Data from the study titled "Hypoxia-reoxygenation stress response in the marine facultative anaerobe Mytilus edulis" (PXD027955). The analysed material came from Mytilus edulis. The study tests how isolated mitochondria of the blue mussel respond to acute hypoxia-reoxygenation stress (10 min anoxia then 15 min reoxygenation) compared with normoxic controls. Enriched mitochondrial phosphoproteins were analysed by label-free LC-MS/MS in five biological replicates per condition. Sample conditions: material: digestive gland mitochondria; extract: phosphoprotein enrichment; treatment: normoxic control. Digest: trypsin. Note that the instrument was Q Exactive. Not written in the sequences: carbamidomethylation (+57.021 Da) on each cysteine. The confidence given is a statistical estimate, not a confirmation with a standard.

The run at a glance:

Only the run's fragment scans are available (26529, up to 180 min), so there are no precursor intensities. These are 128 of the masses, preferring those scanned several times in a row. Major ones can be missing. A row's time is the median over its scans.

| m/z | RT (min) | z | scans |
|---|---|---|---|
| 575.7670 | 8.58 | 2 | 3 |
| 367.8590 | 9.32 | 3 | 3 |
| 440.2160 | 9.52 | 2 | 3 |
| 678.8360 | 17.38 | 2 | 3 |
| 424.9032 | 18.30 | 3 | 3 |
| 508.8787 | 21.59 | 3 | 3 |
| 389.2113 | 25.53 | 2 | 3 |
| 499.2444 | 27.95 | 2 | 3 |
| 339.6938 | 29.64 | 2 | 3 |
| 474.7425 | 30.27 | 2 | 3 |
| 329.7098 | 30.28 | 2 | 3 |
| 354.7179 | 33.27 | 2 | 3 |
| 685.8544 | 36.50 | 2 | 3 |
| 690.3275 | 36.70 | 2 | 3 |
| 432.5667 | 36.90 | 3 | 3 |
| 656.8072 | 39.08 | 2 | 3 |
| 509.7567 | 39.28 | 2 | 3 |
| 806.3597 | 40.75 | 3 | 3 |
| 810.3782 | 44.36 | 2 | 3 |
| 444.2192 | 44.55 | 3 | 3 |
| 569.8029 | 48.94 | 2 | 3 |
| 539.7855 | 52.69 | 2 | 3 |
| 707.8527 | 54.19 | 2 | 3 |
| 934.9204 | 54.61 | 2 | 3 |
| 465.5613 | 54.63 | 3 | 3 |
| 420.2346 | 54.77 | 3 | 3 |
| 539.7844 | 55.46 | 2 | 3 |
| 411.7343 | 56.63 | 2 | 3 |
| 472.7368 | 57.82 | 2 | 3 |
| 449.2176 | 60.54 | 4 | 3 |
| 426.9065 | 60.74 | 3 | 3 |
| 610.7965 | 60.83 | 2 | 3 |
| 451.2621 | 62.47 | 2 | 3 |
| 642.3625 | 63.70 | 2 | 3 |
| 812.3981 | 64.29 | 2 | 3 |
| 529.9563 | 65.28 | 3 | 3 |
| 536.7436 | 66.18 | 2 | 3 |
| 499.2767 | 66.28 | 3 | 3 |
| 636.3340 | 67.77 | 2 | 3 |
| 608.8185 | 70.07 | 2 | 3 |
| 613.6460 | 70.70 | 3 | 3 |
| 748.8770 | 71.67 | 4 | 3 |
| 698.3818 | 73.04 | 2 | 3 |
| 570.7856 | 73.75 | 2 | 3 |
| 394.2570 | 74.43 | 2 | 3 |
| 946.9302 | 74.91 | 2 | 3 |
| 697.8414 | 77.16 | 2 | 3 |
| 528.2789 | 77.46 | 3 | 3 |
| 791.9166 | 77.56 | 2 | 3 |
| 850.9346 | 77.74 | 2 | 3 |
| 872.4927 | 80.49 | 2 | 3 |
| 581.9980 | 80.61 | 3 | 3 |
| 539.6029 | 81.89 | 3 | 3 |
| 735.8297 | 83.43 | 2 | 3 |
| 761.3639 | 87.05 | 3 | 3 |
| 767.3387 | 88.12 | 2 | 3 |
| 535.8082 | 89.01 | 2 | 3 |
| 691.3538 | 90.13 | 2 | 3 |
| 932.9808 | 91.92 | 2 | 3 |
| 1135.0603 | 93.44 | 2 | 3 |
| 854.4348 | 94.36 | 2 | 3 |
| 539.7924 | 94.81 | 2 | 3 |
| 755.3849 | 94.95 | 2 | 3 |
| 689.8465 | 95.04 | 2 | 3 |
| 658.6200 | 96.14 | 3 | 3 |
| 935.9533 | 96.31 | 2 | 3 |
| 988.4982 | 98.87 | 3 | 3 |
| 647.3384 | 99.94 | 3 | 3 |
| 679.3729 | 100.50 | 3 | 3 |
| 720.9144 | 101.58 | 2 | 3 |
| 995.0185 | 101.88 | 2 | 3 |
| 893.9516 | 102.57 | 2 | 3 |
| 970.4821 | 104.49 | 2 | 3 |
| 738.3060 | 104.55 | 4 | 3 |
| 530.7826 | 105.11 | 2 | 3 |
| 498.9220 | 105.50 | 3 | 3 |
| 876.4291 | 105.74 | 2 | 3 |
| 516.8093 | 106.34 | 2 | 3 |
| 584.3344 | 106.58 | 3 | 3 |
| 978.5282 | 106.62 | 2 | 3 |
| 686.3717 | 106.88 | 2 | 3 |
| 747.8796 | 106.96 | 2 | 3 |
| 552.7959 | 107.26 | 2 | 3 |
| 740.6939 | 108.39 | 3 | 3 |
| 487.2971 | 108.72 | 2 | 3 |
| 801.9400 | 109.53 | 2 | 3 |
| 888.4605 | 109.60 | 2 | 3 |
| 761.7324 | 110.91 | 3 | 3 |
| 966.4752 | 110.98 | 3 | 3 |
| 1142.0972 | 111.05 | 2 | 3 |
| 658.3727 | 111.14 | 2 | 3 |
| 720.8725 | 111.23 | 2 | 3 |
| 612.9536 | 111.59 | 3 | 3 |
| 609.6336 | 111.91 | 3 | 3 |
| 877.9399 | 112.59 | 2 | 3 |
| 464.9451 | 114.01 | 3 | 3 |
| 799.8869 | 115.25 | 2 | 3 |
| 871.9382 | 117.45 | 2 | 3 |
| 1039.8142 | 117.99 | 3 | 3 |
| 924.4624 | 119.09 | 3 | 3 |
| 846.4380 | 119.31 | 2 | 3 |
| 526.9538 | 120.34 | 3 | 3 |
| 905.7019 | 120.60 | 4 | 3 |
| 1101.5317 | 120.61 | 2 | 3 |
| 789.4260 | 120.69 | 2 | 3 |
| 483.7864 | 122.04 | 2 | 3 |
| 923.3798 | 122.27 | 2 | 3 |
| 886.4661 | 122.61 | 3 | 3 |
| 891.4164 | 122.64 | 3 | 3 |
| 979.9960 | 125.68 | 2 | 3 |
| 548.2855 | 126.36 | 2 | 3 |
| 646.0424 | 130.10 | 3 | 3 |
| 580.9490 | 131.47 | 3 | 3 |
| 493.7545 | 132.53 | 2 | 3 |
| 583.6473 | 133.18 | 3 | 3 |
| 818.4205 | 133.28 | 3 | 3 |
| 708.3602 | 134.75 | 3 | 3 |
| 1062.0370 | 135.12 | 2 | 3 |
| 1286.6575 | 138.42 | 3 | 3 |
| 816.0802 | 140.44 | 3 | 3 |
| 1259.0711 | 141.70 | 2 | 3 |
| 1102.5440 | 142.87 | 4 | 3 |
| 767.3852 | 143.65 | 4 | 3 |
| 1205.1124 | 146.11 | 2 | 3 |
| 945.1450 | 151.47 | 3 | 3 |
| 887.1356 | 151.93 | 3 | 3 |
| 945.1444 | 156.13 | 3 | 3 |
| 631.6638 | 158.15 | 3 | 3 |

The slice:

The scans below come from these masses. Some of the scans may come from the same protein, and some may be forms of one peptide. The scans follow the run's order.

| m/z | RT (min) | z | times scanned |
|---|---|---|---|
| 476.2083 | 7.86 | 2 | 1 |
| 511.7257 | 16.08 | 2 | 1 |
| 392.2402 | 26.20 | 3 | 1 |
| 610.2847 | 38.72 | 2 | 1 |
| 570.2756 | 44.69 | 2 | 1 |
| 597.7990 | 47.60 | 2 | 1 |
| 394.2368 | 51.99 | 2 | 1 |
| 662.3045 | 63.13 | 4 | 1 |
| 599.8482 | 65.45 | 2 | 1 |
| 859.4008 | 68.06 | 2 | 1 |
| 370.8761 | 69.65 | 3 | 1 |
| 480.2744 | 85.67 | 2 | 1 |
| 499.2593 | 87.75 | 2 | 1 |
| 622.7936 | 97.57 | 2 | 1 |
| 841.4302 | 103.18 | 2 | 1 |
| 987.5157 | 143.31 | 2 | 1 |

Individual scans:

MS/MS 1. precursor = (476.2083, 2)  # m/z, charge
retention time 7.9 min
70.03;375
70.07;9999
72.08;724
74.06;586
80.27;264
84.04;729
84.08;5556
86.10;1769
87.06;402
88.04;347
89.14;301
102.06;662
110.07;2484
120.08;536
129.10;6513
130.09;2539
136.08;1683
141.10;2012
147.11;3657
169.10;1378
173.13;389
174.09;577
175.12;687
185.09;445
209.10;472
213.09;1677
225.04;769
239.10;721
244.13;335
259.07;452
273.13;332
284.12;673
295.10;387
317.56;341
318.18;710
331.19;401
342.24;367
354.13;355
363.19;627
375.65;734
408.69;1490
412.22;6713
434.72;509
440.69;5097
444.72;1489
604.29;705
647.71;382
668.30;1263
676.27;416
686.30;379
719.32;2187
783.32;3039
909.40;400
Fragment matches: 147.11 y1 | 363.19 y3 | 668.30 y6 | 783.32 y7 | 440.69 y8 2+ | 169.10 b2 | 284.12 b3 | 676.27 b7 | 129.10 y1-H2O | 130.09 y1-NH3 | 604.29 y6-CH4SO | 719.32 y7-CH4SO | 408.69 y8-CH4SO 2+ | 141.10 a2 | 70.07 Imm-P | 84.04 Imm-E-H2O | 84.08 Imm-K-NH3 | 88.04 Imm-D | 102.06 Imm-E
Top candidate: APDASM(+15.99)SEK [almost certain]
Source protein: Peroxisomal multifunctional enzyme type 2 (MEDL_66779, A0A8S3VDI8)

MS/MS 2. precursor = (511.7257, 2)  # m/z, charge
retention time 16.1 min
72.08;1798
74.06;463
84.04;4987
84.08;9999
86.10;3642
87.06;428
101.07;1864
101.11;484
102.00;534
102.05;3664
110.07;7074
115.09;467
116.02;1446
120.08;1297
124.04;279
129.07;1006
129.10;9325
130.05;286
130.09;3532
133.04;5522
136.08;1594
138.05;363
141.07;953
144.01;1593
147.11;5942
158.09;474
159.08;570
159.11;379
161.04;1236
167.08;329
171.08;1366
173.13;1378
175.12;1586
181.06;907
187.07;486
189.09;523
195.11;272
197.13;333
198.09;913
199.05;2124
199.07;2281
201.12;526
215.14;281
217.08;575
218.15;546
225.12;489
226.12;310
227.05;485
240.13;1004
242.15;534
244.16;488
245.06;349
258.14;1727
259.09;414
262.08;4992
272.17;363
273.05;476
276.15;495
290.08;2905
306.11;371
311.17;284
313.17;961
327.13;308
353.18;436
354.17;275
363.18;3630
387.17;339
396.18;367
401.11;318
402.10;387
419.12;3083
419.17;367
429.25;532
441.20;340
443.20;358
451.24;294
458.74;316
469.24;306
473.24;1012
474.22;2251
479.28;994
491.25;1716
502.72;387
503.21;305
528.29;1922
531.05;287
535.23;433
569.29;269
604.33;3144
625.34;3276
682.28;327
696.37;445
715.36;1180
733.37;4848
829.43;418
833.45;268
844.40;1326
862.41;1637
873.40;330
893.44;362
Fragment matches: 147.11 y1 | 276.15 y2 | 363.18 y3 | 491.25 y4 | 604.33 y5 | 733.37 y6 | 862.41 y7 | 290.08 b2 | 419.12 b3 | 129.10 y1-H2O | 130.09 y1-NH3 | 258.14 y2-H2O | 473.24 y4-H2O | 474.22 y4-NH3 | 715.36 y6-H2O | 844.40 y7-H2O | 401.11 b3-H2O | 133.04 a1 | 262.08 a2 | 502.72 precursor-H2O 2+ | 503.21 precursor-NH3 2+ | 84.04 Imm-E-H2O | 84.08 Imm-K-NH3 | 86.10 Imm-L/I | 101.07 Imm-Q | 101.11 Imm-K | 102.05 Imm-E
Top candidate: CEELQSEK [almost certain]
Source protein: Uncharacterized protein (MEDL_48881, A0A8S3TYV0)

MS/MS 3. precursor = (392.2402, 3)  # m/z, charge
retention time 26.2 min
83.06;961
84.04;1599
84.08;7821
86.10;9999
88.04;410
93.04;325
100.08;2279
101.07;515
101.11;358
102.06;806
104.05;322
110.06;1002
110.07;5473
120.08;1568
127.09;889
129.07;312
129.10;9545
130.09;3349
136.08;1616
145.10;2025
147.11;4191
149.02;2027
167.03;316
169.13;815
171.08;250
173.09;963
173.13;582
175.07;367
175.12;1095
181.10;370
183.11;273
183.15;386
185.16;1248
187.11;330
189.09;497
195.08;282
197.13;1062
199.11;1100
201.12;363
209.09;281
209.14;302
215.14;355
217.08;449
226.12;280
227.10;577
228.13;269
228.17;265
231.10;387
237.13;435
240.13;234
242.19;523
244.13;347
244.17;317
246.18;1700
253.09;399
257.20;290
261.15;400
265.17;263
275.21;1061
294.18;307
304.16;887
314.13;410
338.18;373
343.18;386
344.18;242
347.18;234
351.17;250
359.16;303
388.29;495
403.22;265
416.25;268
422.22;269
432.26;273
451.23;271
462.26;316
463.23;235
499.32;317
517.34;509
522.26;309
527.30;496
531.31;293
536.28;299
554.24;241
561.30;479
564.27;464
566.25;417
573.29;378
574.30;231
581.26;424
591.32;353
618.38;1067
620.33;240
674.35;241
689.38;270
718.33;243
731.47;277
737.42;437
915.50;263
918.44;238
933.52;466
Fragment matches: 147.11 y1 | 275.21 y2 | 388.29 y3 | 517.34 y4 | 618.38 y5 | 731.47 y6 | 933.52 y8 | 531.31 y9 2+ | 242.19 b2 | 129.10 y1-H2O | 130.09 y1-NH3 | 257.20 y2-H2O | 499.32 y4-H2O | 915.50 y8-H2O | 344.18 internal-LTE | 84.04 Imm-E-H2O | 84.08 Imm-K-NH3 | 86.10 Imm-L/I | 88.04 Imm-D | 101.11 Imm-K | 102.06 Imm-E
Top candidate: IKDSLTELKK [almost certain]
Source protein: FAD synthase (MEDL_30090, A0A8S3SHF8)

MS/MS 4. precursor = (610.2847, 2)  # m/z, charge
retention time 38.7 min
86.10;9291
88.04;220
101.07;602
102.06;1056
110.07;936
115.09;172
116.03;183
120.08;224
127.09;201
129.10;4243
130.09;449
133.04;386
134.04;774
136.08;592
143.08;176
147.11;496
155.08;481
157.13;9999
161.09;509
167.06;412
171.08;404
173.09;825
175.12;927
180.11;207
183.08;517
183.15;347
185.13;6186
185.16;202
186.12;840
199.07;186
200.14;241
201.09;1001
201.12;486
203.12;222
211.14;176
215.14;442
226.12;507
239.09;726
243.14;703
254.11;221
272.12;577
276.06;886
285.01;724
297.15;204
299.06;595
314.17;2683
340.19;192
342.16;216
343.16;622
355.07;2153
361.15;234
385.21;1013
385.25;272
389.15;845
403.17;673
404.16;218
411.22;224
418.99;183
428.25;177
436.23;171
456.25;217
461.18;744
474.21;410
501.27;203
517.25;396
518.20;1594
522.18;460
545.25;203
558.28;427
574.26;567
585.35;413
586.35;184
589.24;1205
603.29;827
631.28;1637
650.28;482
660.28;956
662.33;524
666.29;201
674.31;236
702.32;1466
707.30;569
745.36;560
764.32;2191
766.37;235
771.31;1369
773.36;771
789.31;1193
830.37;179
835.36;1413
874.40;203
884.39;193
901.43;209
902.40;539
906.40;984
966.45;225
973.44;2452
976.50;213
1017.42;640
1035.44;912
Fragment matches: 134.04 y1 | 522.18 y4 | 650.28 y5 | 707.30 y6 | 764.32 y7 | 835.36 y8 | 906.40 y9 | 1035.44 y10 | 185.13 b2 | 314.17 b3 | 385.21 b4 | 456.25 b5 | 973.44 b10 | 116.03 y1-H2O | 1017.42 y10-H2O | 157.13 a2 | 428.25 a5 | 115.09 internal-AA-CO | 143.08 internal-AA | 173.09 internal-EA-CO | 183.08 internal-EA-H2O | 186.12 internal-GK | 201.09 internal-EA | 243.14 internal-GGK | 254.11 internal-EAA-H2O | 272.12 internal-EAA | 276.06 internal-CD | 389.15 internal-CDI | 403.17 internal-GGKC | 404.16 internal-KCD | 461.18 internal-GKCD | 517.25 internal-KCDI | 86.10 Imm-L/I | 88.04 Imm-D | 102.06 Imm-E | 133.04 Imm-C(cam)
Top candidate: AIEAAGGKCDID [almost certain]
Source protein: Large ribosomal subunit protein bL12m (MEDL_32114, A0A8S3SKF7)

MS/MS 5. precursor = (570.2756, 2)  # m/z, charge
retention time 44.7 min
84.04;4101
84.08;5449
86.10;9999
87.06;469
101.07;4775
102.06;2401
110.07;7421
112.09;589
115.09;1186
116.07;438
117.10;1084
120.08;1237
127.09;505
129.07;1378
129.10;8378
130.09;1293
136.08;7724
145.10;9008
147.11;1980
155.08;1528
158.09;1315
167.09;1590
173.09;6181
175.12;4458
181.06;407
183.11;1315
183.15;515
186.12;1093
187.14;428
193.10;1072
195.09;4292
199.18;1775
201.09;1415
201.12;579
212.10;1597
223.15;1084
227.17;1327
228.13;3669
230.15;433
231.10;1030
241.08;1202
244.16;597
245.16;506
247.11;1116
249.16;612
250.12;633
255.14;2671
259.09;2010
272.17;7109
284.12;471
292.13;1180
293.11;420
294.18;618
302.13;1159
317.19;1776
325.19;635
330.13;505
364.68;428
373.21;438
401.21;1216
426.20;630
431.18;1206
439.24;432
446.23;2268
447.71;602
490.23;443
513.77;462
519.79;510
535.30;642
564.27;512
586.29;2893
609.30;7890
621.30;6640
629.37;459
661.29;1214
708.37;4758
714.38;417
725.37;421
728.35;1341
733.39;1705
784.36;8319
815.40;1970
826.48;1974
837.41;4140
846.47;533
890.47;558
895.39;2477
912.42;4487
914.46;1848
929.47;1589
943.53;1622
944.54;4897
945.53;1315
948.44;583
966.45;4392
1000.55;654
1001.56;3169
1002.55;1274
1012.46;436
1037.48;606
Fragment matches: 175.12 y1 | 272.17 y2 | 401.21 y3 | 564.27 y4 | 621.30 y5 | 784.36 y6 | 912.42 y7 | 129.07 b2 | 228.13 b3 | 158.09 y1-NH3 | 255.14 y2-NH3 | 895.39 y7-NH3 | 447.71 y7-H2O 2+ | 101.07 a2 | 84.04 Imm-E-H2O | 102.06 Imm-E | 112.09 Imm-R-NH3 | 136.08 Imm-Y
Top candidate: GAVQYGYEPR [almost certain]
Source protein: Uncharacterized protein (MEDL_21024, A0A8S3RK19)
Probably co-isolated: TAEEVYEAAR (2+), giving 173.09 b2 | 302.13 b3 | 317.19 y3 | 431.18 b4 | 446.23 y4 | 609.30 y5 | 708.37 y6 | 837.41 y7 | 966.45 y8 | 1037.48 y9

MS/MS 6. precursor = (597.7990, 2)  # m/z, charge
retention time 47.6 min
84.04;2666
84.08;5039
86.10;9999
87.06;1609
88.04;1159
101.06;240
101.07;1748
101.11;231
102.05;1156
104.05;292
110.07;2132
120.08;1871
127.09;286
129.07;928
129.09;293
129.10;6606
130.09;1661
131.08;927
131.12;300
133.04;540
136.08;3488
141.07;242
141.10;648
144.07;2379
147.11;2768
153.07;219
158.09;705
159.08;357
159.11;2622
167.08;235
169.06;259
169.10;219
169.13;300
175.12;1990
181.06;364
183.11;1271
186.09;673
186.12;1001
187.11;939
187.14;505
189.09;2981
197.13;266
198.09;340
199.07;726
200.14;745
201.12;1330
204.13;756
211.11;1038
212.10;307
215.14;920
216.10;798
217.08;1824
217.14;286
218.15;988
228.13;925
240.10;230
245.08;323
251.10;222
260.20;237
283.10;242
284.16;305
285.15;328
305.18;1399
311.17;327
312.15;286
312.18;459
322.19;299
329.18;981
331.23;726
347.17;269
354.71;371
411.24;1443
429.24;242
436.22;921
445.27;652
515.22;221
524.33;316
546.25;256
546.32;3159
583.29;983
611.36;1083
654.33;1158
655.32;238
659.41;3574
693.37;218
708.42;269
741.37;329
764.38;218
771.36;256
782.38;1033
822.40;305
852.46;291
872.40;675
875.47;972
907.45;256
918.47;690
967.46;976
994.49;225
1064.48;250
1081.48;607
Fragment matches: 147.11 y1 | 204.13 y2 | 305.18 y3 | 436.22 y4 | 583.29 y5 | 654.33 y6 | 782.38 y7 | 967.46 y9 | 228.13 b2 | 285.15 b3 | 129.10 y1-H2O | 130.09 y1-NH3 | 186.12 y2-H2O | 187.11 y2-NH3 | 764.38 y7-H2O | 1064.48 y10-NH3 | 211.11 b2-NH3 | 741.37 b7-H2O | 872.40 b8-H2O | 200.14 a2 | 347.17 internal-QAF | 84.04 Imm-Q-NH3 | 84.08 Imm-K-NH3 | 86.10 Imm-L/I | 87.06 Imm-N | 101.07 Imm-Q | 101.11 Imm-K | 104.05 Imm-M | 120.08 Imm-F
Top candidate: LNGQQAFMTGK [almost certain]
Source protein: Peroxisomal multifunctional enzyme type 2 (MEDL_66779, A0A8S3VDI8)

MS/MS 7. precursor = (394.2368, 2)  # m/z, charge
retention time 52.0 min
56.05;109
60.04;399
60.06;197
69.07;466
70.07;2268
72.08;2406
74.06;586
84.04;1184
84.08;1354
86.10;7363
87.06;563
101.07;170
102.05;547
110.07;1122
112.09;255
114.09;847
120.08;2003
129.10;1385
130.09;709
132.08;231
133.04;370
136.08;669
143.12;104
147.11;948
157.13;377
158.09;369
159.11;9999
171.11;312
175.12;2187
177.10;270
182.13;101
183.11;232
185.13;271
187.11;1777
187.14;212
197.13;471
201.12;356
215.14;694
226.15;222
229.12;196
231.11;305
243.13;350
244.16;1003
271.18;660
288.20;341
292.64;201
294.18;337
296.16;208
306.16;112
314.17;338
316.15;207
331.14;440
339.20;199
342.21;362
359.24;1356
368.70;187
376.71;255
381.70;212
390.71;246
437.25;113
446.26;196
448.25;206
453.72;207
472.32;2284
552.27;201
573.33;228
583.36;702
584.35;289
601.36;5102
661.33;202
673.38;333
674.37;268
Fragment matches: 175.12 y1 | 288.20 y2 | 359.24 y3 | 472.32 y4 | 601.36 y5 | 187.11 b2 | 316.15 b3 | 158.09 y1-NH3 | 271.18 y2-NH3 | 342.21 y3-NH3 | 583.36 y5-H2O | 60.04 a1 | 159.11 a2 | 157.13 internal-LA-CO | 185.13 internal-LA | 201.12 internal-VE-CO | 215.14 internal-EL-CO | 229.12 internal-VE | 243.13 internal-EL | 296.16 internal-ELA-H2O | 314.17 internal-ELA | 72.08 Imm-V | 84.04 Imm-E-H2O | 86.10 Imm-L/I | 102.05 Imm-E | 112.09 Imm-R-NH3
Top candidate: SVELAIR [almost certain]
Source protein: Aminomethyltransferase (MEDL_8693, A0A8S3QDV7)

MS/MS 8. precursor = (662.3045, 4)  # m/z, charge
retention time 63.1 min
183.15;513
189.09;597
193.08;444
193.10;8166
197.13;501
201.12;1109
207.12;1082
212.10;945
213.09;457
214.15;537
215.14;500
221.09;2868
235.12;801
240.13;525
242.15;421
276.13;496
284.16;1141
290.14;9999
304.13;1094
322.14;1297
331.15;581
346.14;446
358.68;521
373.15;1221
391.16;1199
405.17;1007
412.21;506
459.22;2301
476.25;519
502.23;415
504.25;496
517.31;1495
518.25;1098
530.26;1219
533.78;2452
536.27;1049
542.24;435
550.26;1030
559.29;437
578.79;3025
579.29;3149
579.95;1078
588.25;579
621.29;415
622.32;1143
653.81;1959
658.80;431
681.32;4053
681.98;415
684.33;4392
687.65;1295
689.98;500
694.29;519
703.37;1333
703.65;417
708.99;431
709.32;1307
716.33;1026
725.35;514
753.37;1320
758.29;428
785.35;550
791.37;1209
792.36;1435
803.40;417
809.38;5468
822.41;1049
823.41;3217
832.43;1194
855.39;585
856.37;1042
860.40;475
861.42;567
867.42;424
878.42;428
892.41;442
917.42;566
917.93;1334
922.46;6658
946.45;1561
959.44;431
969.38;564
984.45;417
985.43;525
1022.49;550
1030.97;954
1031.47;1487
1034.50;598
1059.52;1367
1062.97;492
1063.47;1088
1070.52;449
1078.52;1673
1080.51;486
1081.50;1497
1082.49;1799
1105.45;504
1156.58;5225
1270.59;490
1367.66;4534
Fragment matches: 290.14 y2 | 405.17 y3 | 518.25 y4 | 681.32 y5 | 809.38 y6 | 922.46 y7 | 1059.52 y8 | 530.26 y8 2+ | 1156.58 y9 | 578.79 y9 2+ | 1367.66 y11 | 684.33 y11 2+ | 860.40 y14 2+ | 917.42 y15 2+ | 689.98 y17 3+ | 708.99 y18 3+ | 221.09 b2 | 322.14 b3 | 791.37 y6-H2O | 304.13 b3-H2O | 391.16 b4-H2O | 504.25 b5-H2O | 785.35 b15-H2O 2+ | 193.10 a2 | 189.09 internal-TS | 201.12 internal-SL | 212.10 internal-PN | 214.15 internal-LQ-CO | 242.15 internal-LQ | 559.29 internal-PNPHL | 579.29 y9 2+ isotope
Top candidate: GYTSLGSM(+15.99)NNTHPNPHLQYIDDR [almost certain]
Source protein: FAD synthase (MEDL_30090, A0A8S3SHF8)

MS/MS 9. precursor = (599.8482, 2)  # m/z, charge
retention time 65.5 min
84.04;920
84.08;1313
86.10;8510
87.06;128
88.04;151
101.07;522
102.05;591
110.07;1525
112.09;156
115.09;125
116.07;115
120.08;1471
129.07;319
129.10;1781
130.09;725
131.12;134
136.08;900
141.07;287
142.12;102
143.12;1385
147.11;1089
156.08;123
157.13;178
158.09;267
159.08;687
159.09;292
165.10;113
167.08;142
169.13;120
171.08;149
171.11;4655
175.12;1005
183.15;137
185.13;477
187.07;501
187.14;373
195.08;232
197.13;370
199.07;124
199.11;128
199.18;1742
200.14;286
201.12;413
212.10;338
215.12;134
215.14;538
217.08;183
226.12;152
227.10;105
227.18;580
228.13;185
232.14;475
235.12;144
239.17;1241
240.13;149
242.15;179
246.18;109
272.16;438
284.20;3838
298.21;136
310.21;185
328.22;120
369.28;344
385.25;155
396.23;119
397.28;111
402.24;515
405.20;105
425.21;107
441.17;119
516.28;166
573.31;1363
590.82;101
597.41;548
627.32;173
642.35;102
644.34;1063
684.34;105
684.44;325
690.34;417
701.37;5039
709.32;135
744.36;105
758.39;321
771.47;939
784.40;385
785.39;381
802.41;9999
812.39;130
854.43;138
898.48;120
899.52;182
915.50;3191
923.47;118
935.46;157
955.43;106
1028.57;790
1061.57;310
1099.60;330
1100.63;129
Fragment matches: 175.12 y1 | 232.14 y2 | 402.24 y4 | 516.28 y5 | 573.31 y6 | 644.34 y7 | 701.37 y8 | 802.41 y9 | 915.50 y10 | 1028.57 y11 | 1099.60 y12 | 171.11 b2 | 284.20 b3 | 397.28 b4 | 158.09 y1-NH3 | 215.12 y2-NH3 | 627.32 y7-NH3 | 684.34 y8-NH3 | 784.40 y9-H2O | 785.39 y9-NH3 | 898.48 y10-NH3 | 143.12 a2 | 369.28 a4 | 101.07 internal-GA-CO | 129.07 internal-GA | 141.07 internal-TG-H2O | 157.13 internal-AL-CO | 159.08 internal-TG | 185.13 internal-AL | 187.14 internal-IT-CO | 197.13 internal-IT-H2O | 199.18 internal-LI-CO | 215.14 internal-IT | 227.18 internal-LI | 228.13 internal-GIG | 272.16 internal-ITG | 298.21 internal-ALI | 385.25 internal-LITG | 86.10 Imm-L/I | 87.06 Imm-N | 112.09 Imm-R-NH3
Top candidate: VALITGAGNGIGR [almost certain]
Source protein: Peroxisomal multifunctional enzyme type 2 (MEDL_66779, A0A8S3VDI8)

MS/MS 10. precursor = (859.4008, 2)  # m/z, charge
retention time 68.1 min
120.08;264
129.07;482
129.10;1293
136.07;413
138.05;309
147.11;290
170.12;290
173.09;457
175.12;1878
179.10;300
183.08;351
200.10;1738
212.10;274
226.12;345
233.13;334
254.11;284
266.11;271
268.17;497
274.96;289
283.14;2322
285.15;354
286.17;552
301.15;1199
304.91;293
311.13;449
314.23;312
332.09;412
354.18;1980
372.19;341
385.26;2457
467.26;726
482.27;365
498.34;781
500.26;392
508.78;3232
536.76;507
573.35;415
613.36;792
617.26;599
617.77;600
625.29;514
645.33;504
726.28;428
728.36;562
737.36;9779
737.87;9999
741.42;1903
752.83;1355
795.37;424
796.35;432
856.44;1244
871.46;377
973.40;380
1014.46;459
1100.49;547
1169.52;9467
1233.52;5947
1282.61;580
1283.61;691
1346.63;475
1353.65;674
Fragment matches: 175.12 y1 | 625.29 y5 | 973.40 y8 | 1233.52 y10 | 617.26 y10 2+ | 200.10 b2 | 301.15 b3 | 372.19 b4 | 1169.52 y10-CH4SO | 1282.61 y11-CH4SO | 1353.65 y12-CH4SO | 183.08 b2-NH3 | 283.14 b3-H2O | 354.18 b4-H2O | 467.26 b5-H2O | 728.36 b7-NH3 | 268.17 internal-TAL-H2O | 286.17 internal-TAL | 120.08 Imm-F | 136.07 Imm-Y | 617.77 y10 2+ isotope | 1283.61 y11-CH4SO isotope
Top candidate: AQTALPYSM(+15.99)NSEFSR [highly likely]
Source protein: AP-3 complex subunit delta-1 (MEDL_30061, A0A8S3SE31)

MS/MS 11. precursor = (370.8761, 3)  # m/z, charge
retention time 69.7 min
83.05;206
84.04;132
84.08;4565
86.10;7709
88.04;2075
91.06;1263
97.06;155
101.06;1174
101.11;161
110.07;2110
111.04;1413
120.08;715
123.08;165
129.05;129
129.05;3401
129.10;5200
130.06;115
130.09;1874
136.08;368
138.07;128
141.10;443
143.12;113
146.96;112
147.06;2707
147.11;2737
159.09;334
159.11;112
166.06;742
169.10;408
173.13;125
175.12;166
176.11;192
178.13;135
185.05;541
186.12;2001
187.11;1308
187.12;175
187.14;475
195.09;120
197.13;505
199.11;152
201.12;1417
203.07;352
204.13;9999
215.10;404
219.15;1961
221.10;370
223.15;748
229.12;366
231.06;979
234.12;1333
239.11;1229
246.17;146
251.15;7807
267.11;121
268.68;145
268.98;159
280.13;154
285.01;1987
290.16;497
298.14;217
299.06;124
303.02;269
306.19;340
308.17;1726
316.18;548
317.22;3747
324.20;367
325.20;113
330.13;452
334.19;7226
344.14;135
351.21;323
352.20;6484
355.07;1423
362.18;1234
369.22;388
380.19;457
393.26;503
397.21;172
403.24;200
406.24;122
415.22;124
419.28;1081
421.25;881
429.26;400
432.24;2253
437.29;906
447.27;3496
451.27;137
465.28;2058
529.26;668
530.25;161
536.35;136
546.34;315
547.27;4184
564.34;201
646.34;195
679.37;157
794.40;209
Fragment matches: 147.11 y1 | 204.13 y2 | 317.22 y3 | 159.11 y3 2+ | 432.24 y4 | 547.27 y5 | 646.34 y6 | 251.15 b2 | 352.20 b3 | 465.28 b4 | 564.34 b5 | 679.37 b6 | 794.40 b7 | 129.10 y1-H2O | 130.09 y1-NH3 | 186.12 y2-H2O | 187.11 y2-NH3 | 415.22 y4-NH3 | 529.26 y5-H2O | 530.25 y5-NH3 | 334.19 b3-H2O | 447.27 b4-H2O | 546.34 b5-H2O | 223.15 a2 | 324.20 a3 | 437.29 a4 | 536.35 a5 | 201.12 internal-DI-CO | 203.07 internal-DD-CO | 215.10 internal-VD | 221.10 internal-HT-H2O | 229.12 internal-DI | 231.06 internal-DD | 239.11 internal-HT | 330.13 internal-VDD | 344.14 internal-DDI | 84.08 Imm-K-NH3 | 86.10 Imm-L/I | 88.04 Imm-D | 101.11 Imm-K | 110.07 Imm-H
Top candidate: LHTIVDDIGK [almost certain]
Source protein: Large ribosomal subunit protein bL12m (MEDL_32114, A0A8S3SKF7)

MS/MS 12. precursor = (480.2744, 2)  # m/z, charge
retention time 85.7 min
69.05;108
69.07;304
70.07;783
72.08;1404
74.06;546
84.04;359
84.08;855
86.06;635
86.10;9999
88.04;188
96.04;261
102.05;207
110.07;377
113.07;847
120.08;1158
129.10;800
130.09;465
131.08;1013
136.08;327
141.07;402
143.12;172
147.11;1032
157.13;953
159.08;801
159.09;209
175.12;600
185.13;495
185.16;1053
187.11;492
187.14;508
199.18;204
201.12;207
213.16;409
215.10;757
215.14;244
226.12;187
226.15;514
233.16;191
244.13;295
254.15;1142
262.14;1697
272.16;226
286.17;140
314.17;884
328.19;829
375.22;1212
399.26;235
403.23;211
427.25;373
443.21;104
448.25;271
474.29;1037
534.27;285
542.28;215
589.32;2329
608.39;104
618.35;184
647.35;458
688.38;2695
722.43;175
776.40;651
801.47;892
Fragment matches: 147.11 y1 | 262.14 y2 | 375.22 y3 | 474.29 y4 | 589.32 y5 | 688.38 y6 | 801.47 y7 | 159.08 b2 | 272.16 b3 | 129.10 y1-H2O | 130.09 y1-NH3 | 244.13 y2-H2O | 141.07 b2-H2O | 254.15 b3-H2O | 131.08 a2 | 185.16 internal-IV-CO | 187.11 internal-VD-CO | 187.14 internal-TI-CO | 213.16 internal-IV | 215.10 internal-VD | 215.14 internal-TI | 328.19 internal-IVD | 443.21 internal-DVLD | 72.08 Imm-V | 74.06 Imm-T | 84.08 Imm-K-NH3 | 86.10 Imm-L/I | 88.04 Imm-D
Top candidate: GTIVDVLDK [almost certain]
Source protein: Peroxisomal multifunctional enzyme type 2 (MEDL_66779, A0A8S3VDI8)
Probably co-isolated: ALELMLDR (2+), giving 175.12 y1 | 185.13 b2 | 314.17 b3 | 403.23 y3 | 427.25 b4 | 534.27 y4 | 647.35 y5 | 776.40 y6

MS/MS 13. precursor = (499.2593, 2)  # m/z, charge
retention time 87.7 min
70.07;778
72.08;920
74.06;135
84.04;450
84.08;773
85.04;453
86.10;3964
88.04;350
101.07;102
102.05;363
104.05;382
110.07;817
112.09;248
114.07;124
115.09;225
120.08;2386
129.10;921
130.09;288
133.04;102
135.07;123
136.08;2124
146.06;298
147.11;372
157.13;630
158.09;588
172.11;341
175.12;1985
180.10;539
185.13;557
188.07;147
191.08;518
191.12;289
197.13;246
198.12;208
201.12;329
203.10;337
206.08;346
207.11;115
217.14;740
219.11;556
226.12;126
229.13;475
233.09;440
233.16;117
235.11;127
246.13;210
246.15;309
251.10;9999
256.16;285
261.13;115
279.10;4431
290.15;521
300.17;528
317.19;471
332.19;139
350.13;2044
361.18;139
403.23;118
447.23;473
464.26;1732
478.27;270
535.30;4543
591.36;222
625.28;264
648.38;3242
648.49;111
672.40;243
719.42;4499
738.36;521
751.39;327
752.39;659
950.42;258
Fragment matches: 175.12 y1 | 246.15 y2 | 317.19 y3 | 464.26 y4 | 535.30 y5 | 648.38 y6 | 719.42 y7 | 279.10 b2 | 350.13 b3 | 158.09 y1-NH3 | 229.13 y2-NH3 | 300.17 y3-NH3 | 447.23 y4-NH3 | 88.04 a1 | 251.10 a2 | 157.13 internal-AL-CO | 185.13 internal-AL | 191.12 internal-AF-CO | 207.11 internal-YA-CO | 219.11 internal-AF | 235.11 internal-YA | 256.16 internal-ALA | 290.15 internal-AFA | 332.19 internal-LAF | 361.18 internal-AFAA | 403.23 internal-ALAF | 86.10 Imm-L/I | 112.09 Imm-R-NH3 | 120.08 Imm-F | 136.08 Imm-Y
Top candidate: DYALAFAAR [almost certain]
Source protein: Peroxisomal multifunctional enzyme type 2 (MEDL_66779, A0A8S3VDI8)

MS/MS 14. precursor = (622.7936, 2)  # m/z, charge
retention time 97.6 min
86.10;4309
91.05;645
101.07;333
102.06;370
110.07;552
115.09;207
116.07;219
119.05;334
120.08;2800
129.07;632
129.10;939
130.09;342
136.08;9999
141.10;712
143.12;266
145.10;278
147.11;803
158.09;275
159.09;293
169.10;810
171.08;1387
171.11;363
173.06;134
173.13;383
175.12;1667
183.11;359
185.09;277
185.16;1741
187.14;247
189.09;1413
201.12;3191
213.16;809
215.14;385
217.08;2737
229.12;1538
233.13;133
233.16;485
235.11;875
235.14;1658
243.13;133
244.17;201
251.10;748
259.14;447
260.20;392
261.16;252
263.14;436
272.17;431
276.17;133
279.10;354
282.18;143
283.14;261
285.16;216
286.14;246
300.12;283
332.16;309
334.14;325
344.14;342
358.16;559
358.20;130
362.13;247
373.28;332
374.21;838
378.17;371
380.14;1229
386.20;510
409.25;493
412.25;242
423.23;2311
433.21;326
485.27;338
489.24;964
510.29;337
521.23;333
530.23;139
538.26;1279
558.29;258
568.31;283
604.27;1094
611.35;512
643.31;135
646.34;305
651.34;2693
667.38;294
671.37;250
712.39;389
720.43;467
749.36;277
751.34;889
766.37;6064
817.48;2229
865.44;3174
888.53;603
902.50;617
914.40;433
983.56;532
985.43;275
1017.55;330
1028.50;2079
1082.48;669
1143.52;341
Fragment matches: 175.12 y1 | 276.17 y2 | 423.23 y3 | 538.26 y4 | 651.34 y5 | 766.37 y6 | 865.44 y7 | 1028.50 y8 | 1143.52 y9 | 217.08 b2 | 380.14 b3 | 158.09 y1-NH3 | 259.14 y2-NH3 | 521.23 y4-NH3 | 362.13 b3-H2O | 189.09 a2 | 201.12 internal-DI-CO | 229.12 internal-DI | 235.14 internal-YV-CO | 251.10 internal-DY-CO | 263.14 internal-YV | 279.10 internal-DY | 344.14 internal-DID | 378.17 internal-DYV | 86.10 Imm-L/I | 120.08 Imm-F | 136.08 Imm-Y
Top candidate: TDYVDIDFTR [almost certain]
Source protein: Fibronectin type-III domain-containing protein (MEDL_14975, A0A8S3R119)

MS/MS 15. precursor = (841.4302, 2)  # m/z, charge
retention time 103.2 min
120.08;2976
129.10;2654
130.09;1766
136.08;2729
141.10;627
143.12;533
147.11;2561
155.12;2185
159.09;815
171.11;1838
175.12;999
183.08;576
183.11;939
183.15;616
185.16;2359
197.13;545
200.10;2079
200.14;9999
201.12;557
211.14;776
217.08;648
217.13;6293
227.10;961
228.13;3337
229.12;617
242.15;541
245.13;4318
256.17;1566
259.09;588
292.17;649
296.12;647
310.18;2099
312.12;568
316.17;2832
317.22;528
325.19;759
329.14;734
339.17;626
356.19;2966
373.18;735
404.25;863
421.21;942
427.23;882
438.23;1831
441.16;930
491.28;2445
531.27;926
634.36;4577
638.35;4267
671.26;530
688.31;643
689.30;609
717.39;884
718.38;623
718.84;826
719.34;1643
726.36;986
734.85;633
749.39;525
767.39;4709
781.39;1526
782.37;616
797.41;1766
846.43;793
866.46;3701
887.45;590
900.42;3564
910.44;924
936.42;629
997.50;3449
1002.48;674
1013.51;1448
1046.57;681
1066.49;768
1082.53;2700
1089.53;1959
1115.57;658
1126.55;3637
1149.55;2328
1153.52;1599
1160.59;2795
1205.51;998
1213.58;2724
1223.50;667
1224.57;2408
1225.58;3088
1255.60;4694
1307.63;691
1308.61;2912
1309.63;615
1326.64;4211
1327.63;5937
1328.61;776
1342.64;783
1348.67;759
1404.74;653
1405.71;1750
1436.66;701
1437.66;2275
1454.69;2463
Fragment matches: 147.11 y1 | 310.18 y2 | 438.23 y3 | 634.36 y5 | 781.39 y6 | 910.44 y7 | 1224.57 y10 | 734.85 y12 2+ | 129.10 y1-H2O | 130.09 y1-NH3 | 421.21 y3-NH3 | 717.39 y6-CH4SO | 846.43 y7-CH4SO | 1089.53 y9-CH4SO | 1126.55 b10-H2O | 185.16 a2 | 316.17 internal-PFA | 325.19 internal-PVQ | 373.18 internal-PFAG | 120.08 Imm-F | 136.08 Imm-Y | 159.09 Imm-W | 1225.58 y10 isotope
Top candidate: IVPFAGWEM(+15.99)PVQYK isolated at M+1 [almost certain]
Source protein: Aminomethyltransferase (MEDL_8693, A0A8S3QDV7)

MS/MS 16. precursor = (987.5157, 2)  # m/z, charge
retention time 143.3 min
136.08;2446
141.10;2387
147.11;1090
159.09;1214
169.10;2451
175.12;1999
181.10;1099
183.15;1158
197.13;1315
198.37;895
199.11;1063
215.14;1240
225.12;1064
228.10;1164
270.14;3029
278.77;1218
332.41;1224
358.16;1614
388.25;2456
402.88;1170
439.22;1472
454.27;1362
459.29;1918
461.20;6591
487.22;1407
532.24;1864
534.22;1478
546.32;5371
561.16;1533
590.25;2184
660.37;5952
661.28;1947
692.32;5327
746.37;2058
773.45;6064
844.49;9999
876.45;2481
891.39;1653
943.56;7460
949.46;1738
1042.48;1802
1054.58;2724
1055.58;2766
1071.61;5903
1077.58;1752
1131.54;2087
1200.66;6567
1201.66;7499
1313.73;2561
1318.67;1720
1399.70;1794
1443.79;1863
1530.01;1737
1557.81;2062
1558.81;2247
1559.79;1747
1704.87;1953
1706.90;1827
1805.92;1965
Fragment matches: 147.11 y1 | 388.25 y4 | 459.29 y5 | 546.32 y6 | 660.37 y7 | 773.45 y8 | 844.49 y9 | 943.56 y10 | 1071.61 y11 | 1200.66 y12 | 1313.73 y13 | 1557.81 y15 | 1704.87 y16 | 1805.92 y17 | 169.10 b2 | 270.14 b3 | 532.24 b5 | 661.28 b6 | 1054.58 y11-NH3 | 141.10 a2 | 181.10 internal-PT-H2O | 199.11 internal-PT | 358.16 internal-DEL | 461.20 internal-PTFD | 1055.58 y11-NH3 isotope | 1201.66 y12 isotope | 1558.81 y15 isotope
Top candidate: APTFDELEQVALNSAGALK [almost certain]
Source protein: Uncharacterized protein (MEDL_48881, A0A8S3TYV0)

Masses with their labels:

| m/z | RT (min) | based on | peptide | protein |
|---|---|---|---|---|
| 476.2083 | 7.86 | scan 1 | APDASM(+15.99)SEK | Peroxisomal multifunctional enzyme type 2 (A0A8S3VDI8) |
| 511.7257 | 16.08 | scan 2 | CEELQSEK | Uncharacterized protein (A0A8S3TYV0) |
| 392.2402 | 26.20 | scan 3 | IKDSLTELKK | FAD synthase (A0A8S3SHF8) |
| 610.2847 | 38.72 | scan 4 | AIEAAGGKCDID | Large ribosomal subunit protein bL12m (A0A8S3SKF7) |
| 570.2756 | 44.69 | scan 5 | GAVQYGYEPR | Uncharacterized protein (A0A8S3RK19) |
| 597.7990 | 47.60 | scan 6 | LNGQQAFMTGK | Peroxisomal multifunctional enzyme type 2 (A0A8S3VDI8) |
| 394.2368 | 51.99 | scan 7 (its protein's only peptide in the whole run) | SVELAIR | Aminomethyltransferase (A0A8S3QDV7) (rests on one peptide) |
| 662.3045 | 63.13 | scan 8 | GYTSLGSM(+15.99)NNTHPNPHLQYIDDR | FAD synthase (A0A8S3SHF8) |
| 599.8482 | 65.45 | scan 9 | VALITGAGNGIGR | Peroxisomal multifunctional enzyme type 2 (A0A8S3VDI8) |
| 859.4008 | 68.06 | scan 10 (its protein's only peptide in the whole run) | AQTALPYSM(+15.99)NSEFSR | AP-3 complex subunit delta-1 (A0A8S3SE31) (rests on one peptide) |
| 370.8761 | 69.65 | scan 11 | LHTIVDDIGK | Large ribosomal subunit protein bL12m (A0A8S3SKF7) |
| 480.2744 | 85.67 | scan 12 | GTIVDVLDK | Peroxisomal multifunctional enzyme type 2 (A0A8S3VDI8) |
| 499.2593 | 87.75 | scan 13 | DYALAFAAR | Peroxisomal multifunctional enzyme type 2 (A0A8S3VDI8) |
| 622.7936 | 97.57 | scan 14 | TDYVDIDFTR | Fibronectin type-III domain-containing protein (A0A8S3R119) |
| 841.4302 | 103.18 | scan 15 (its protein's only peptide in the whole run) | IVPFAGWEM(+15.99)PVQYK isolated at M+1 | Aminomethyltransferase (A0A8S3QDV7) (rests on one peptide) |
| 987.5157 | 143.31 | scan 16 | APTFDELEQVALNSAGALK | Uncharacterized protein (A0A8S3TYV0) |

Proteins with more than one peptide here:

- Scans 1, 6, 9, 12 and 13: 5 peptides of Peroxisomal multifunctional enzyme type 2 (MEDL_66779, A0A8S3VDI8). These scans cover residues 11-32, 418-426, 473-481 and 666-676 of its 700 residues.
- Scans 2 and 16: 2 peptides of Uncharacterized protein (MEDL_48881, A0A8S3TYV0). These scans cover residues 53-71 and 210-217 of its 826 residues.
- Scans 3 and 8: 2 peptides of FAD synthase (MEDL_30090, A0A8S3SHF8). These scans cover residues 82-91 and 158-180 of its 203 residues.
- Scans 4 and 11: 2 peptides of Large ribosomal subunit protein bL12m (MEDL_32114, A0A8S3SKF7). These scans cover residues 57-66 and 174-185 of its 185 residues.
- Scans 7 and 15: 2 peptides of Aminomethyltransferase (MEDL_8693, A0A8S3QDV7). These scans cover residues 47-60 and 238-244 of its 403 residues.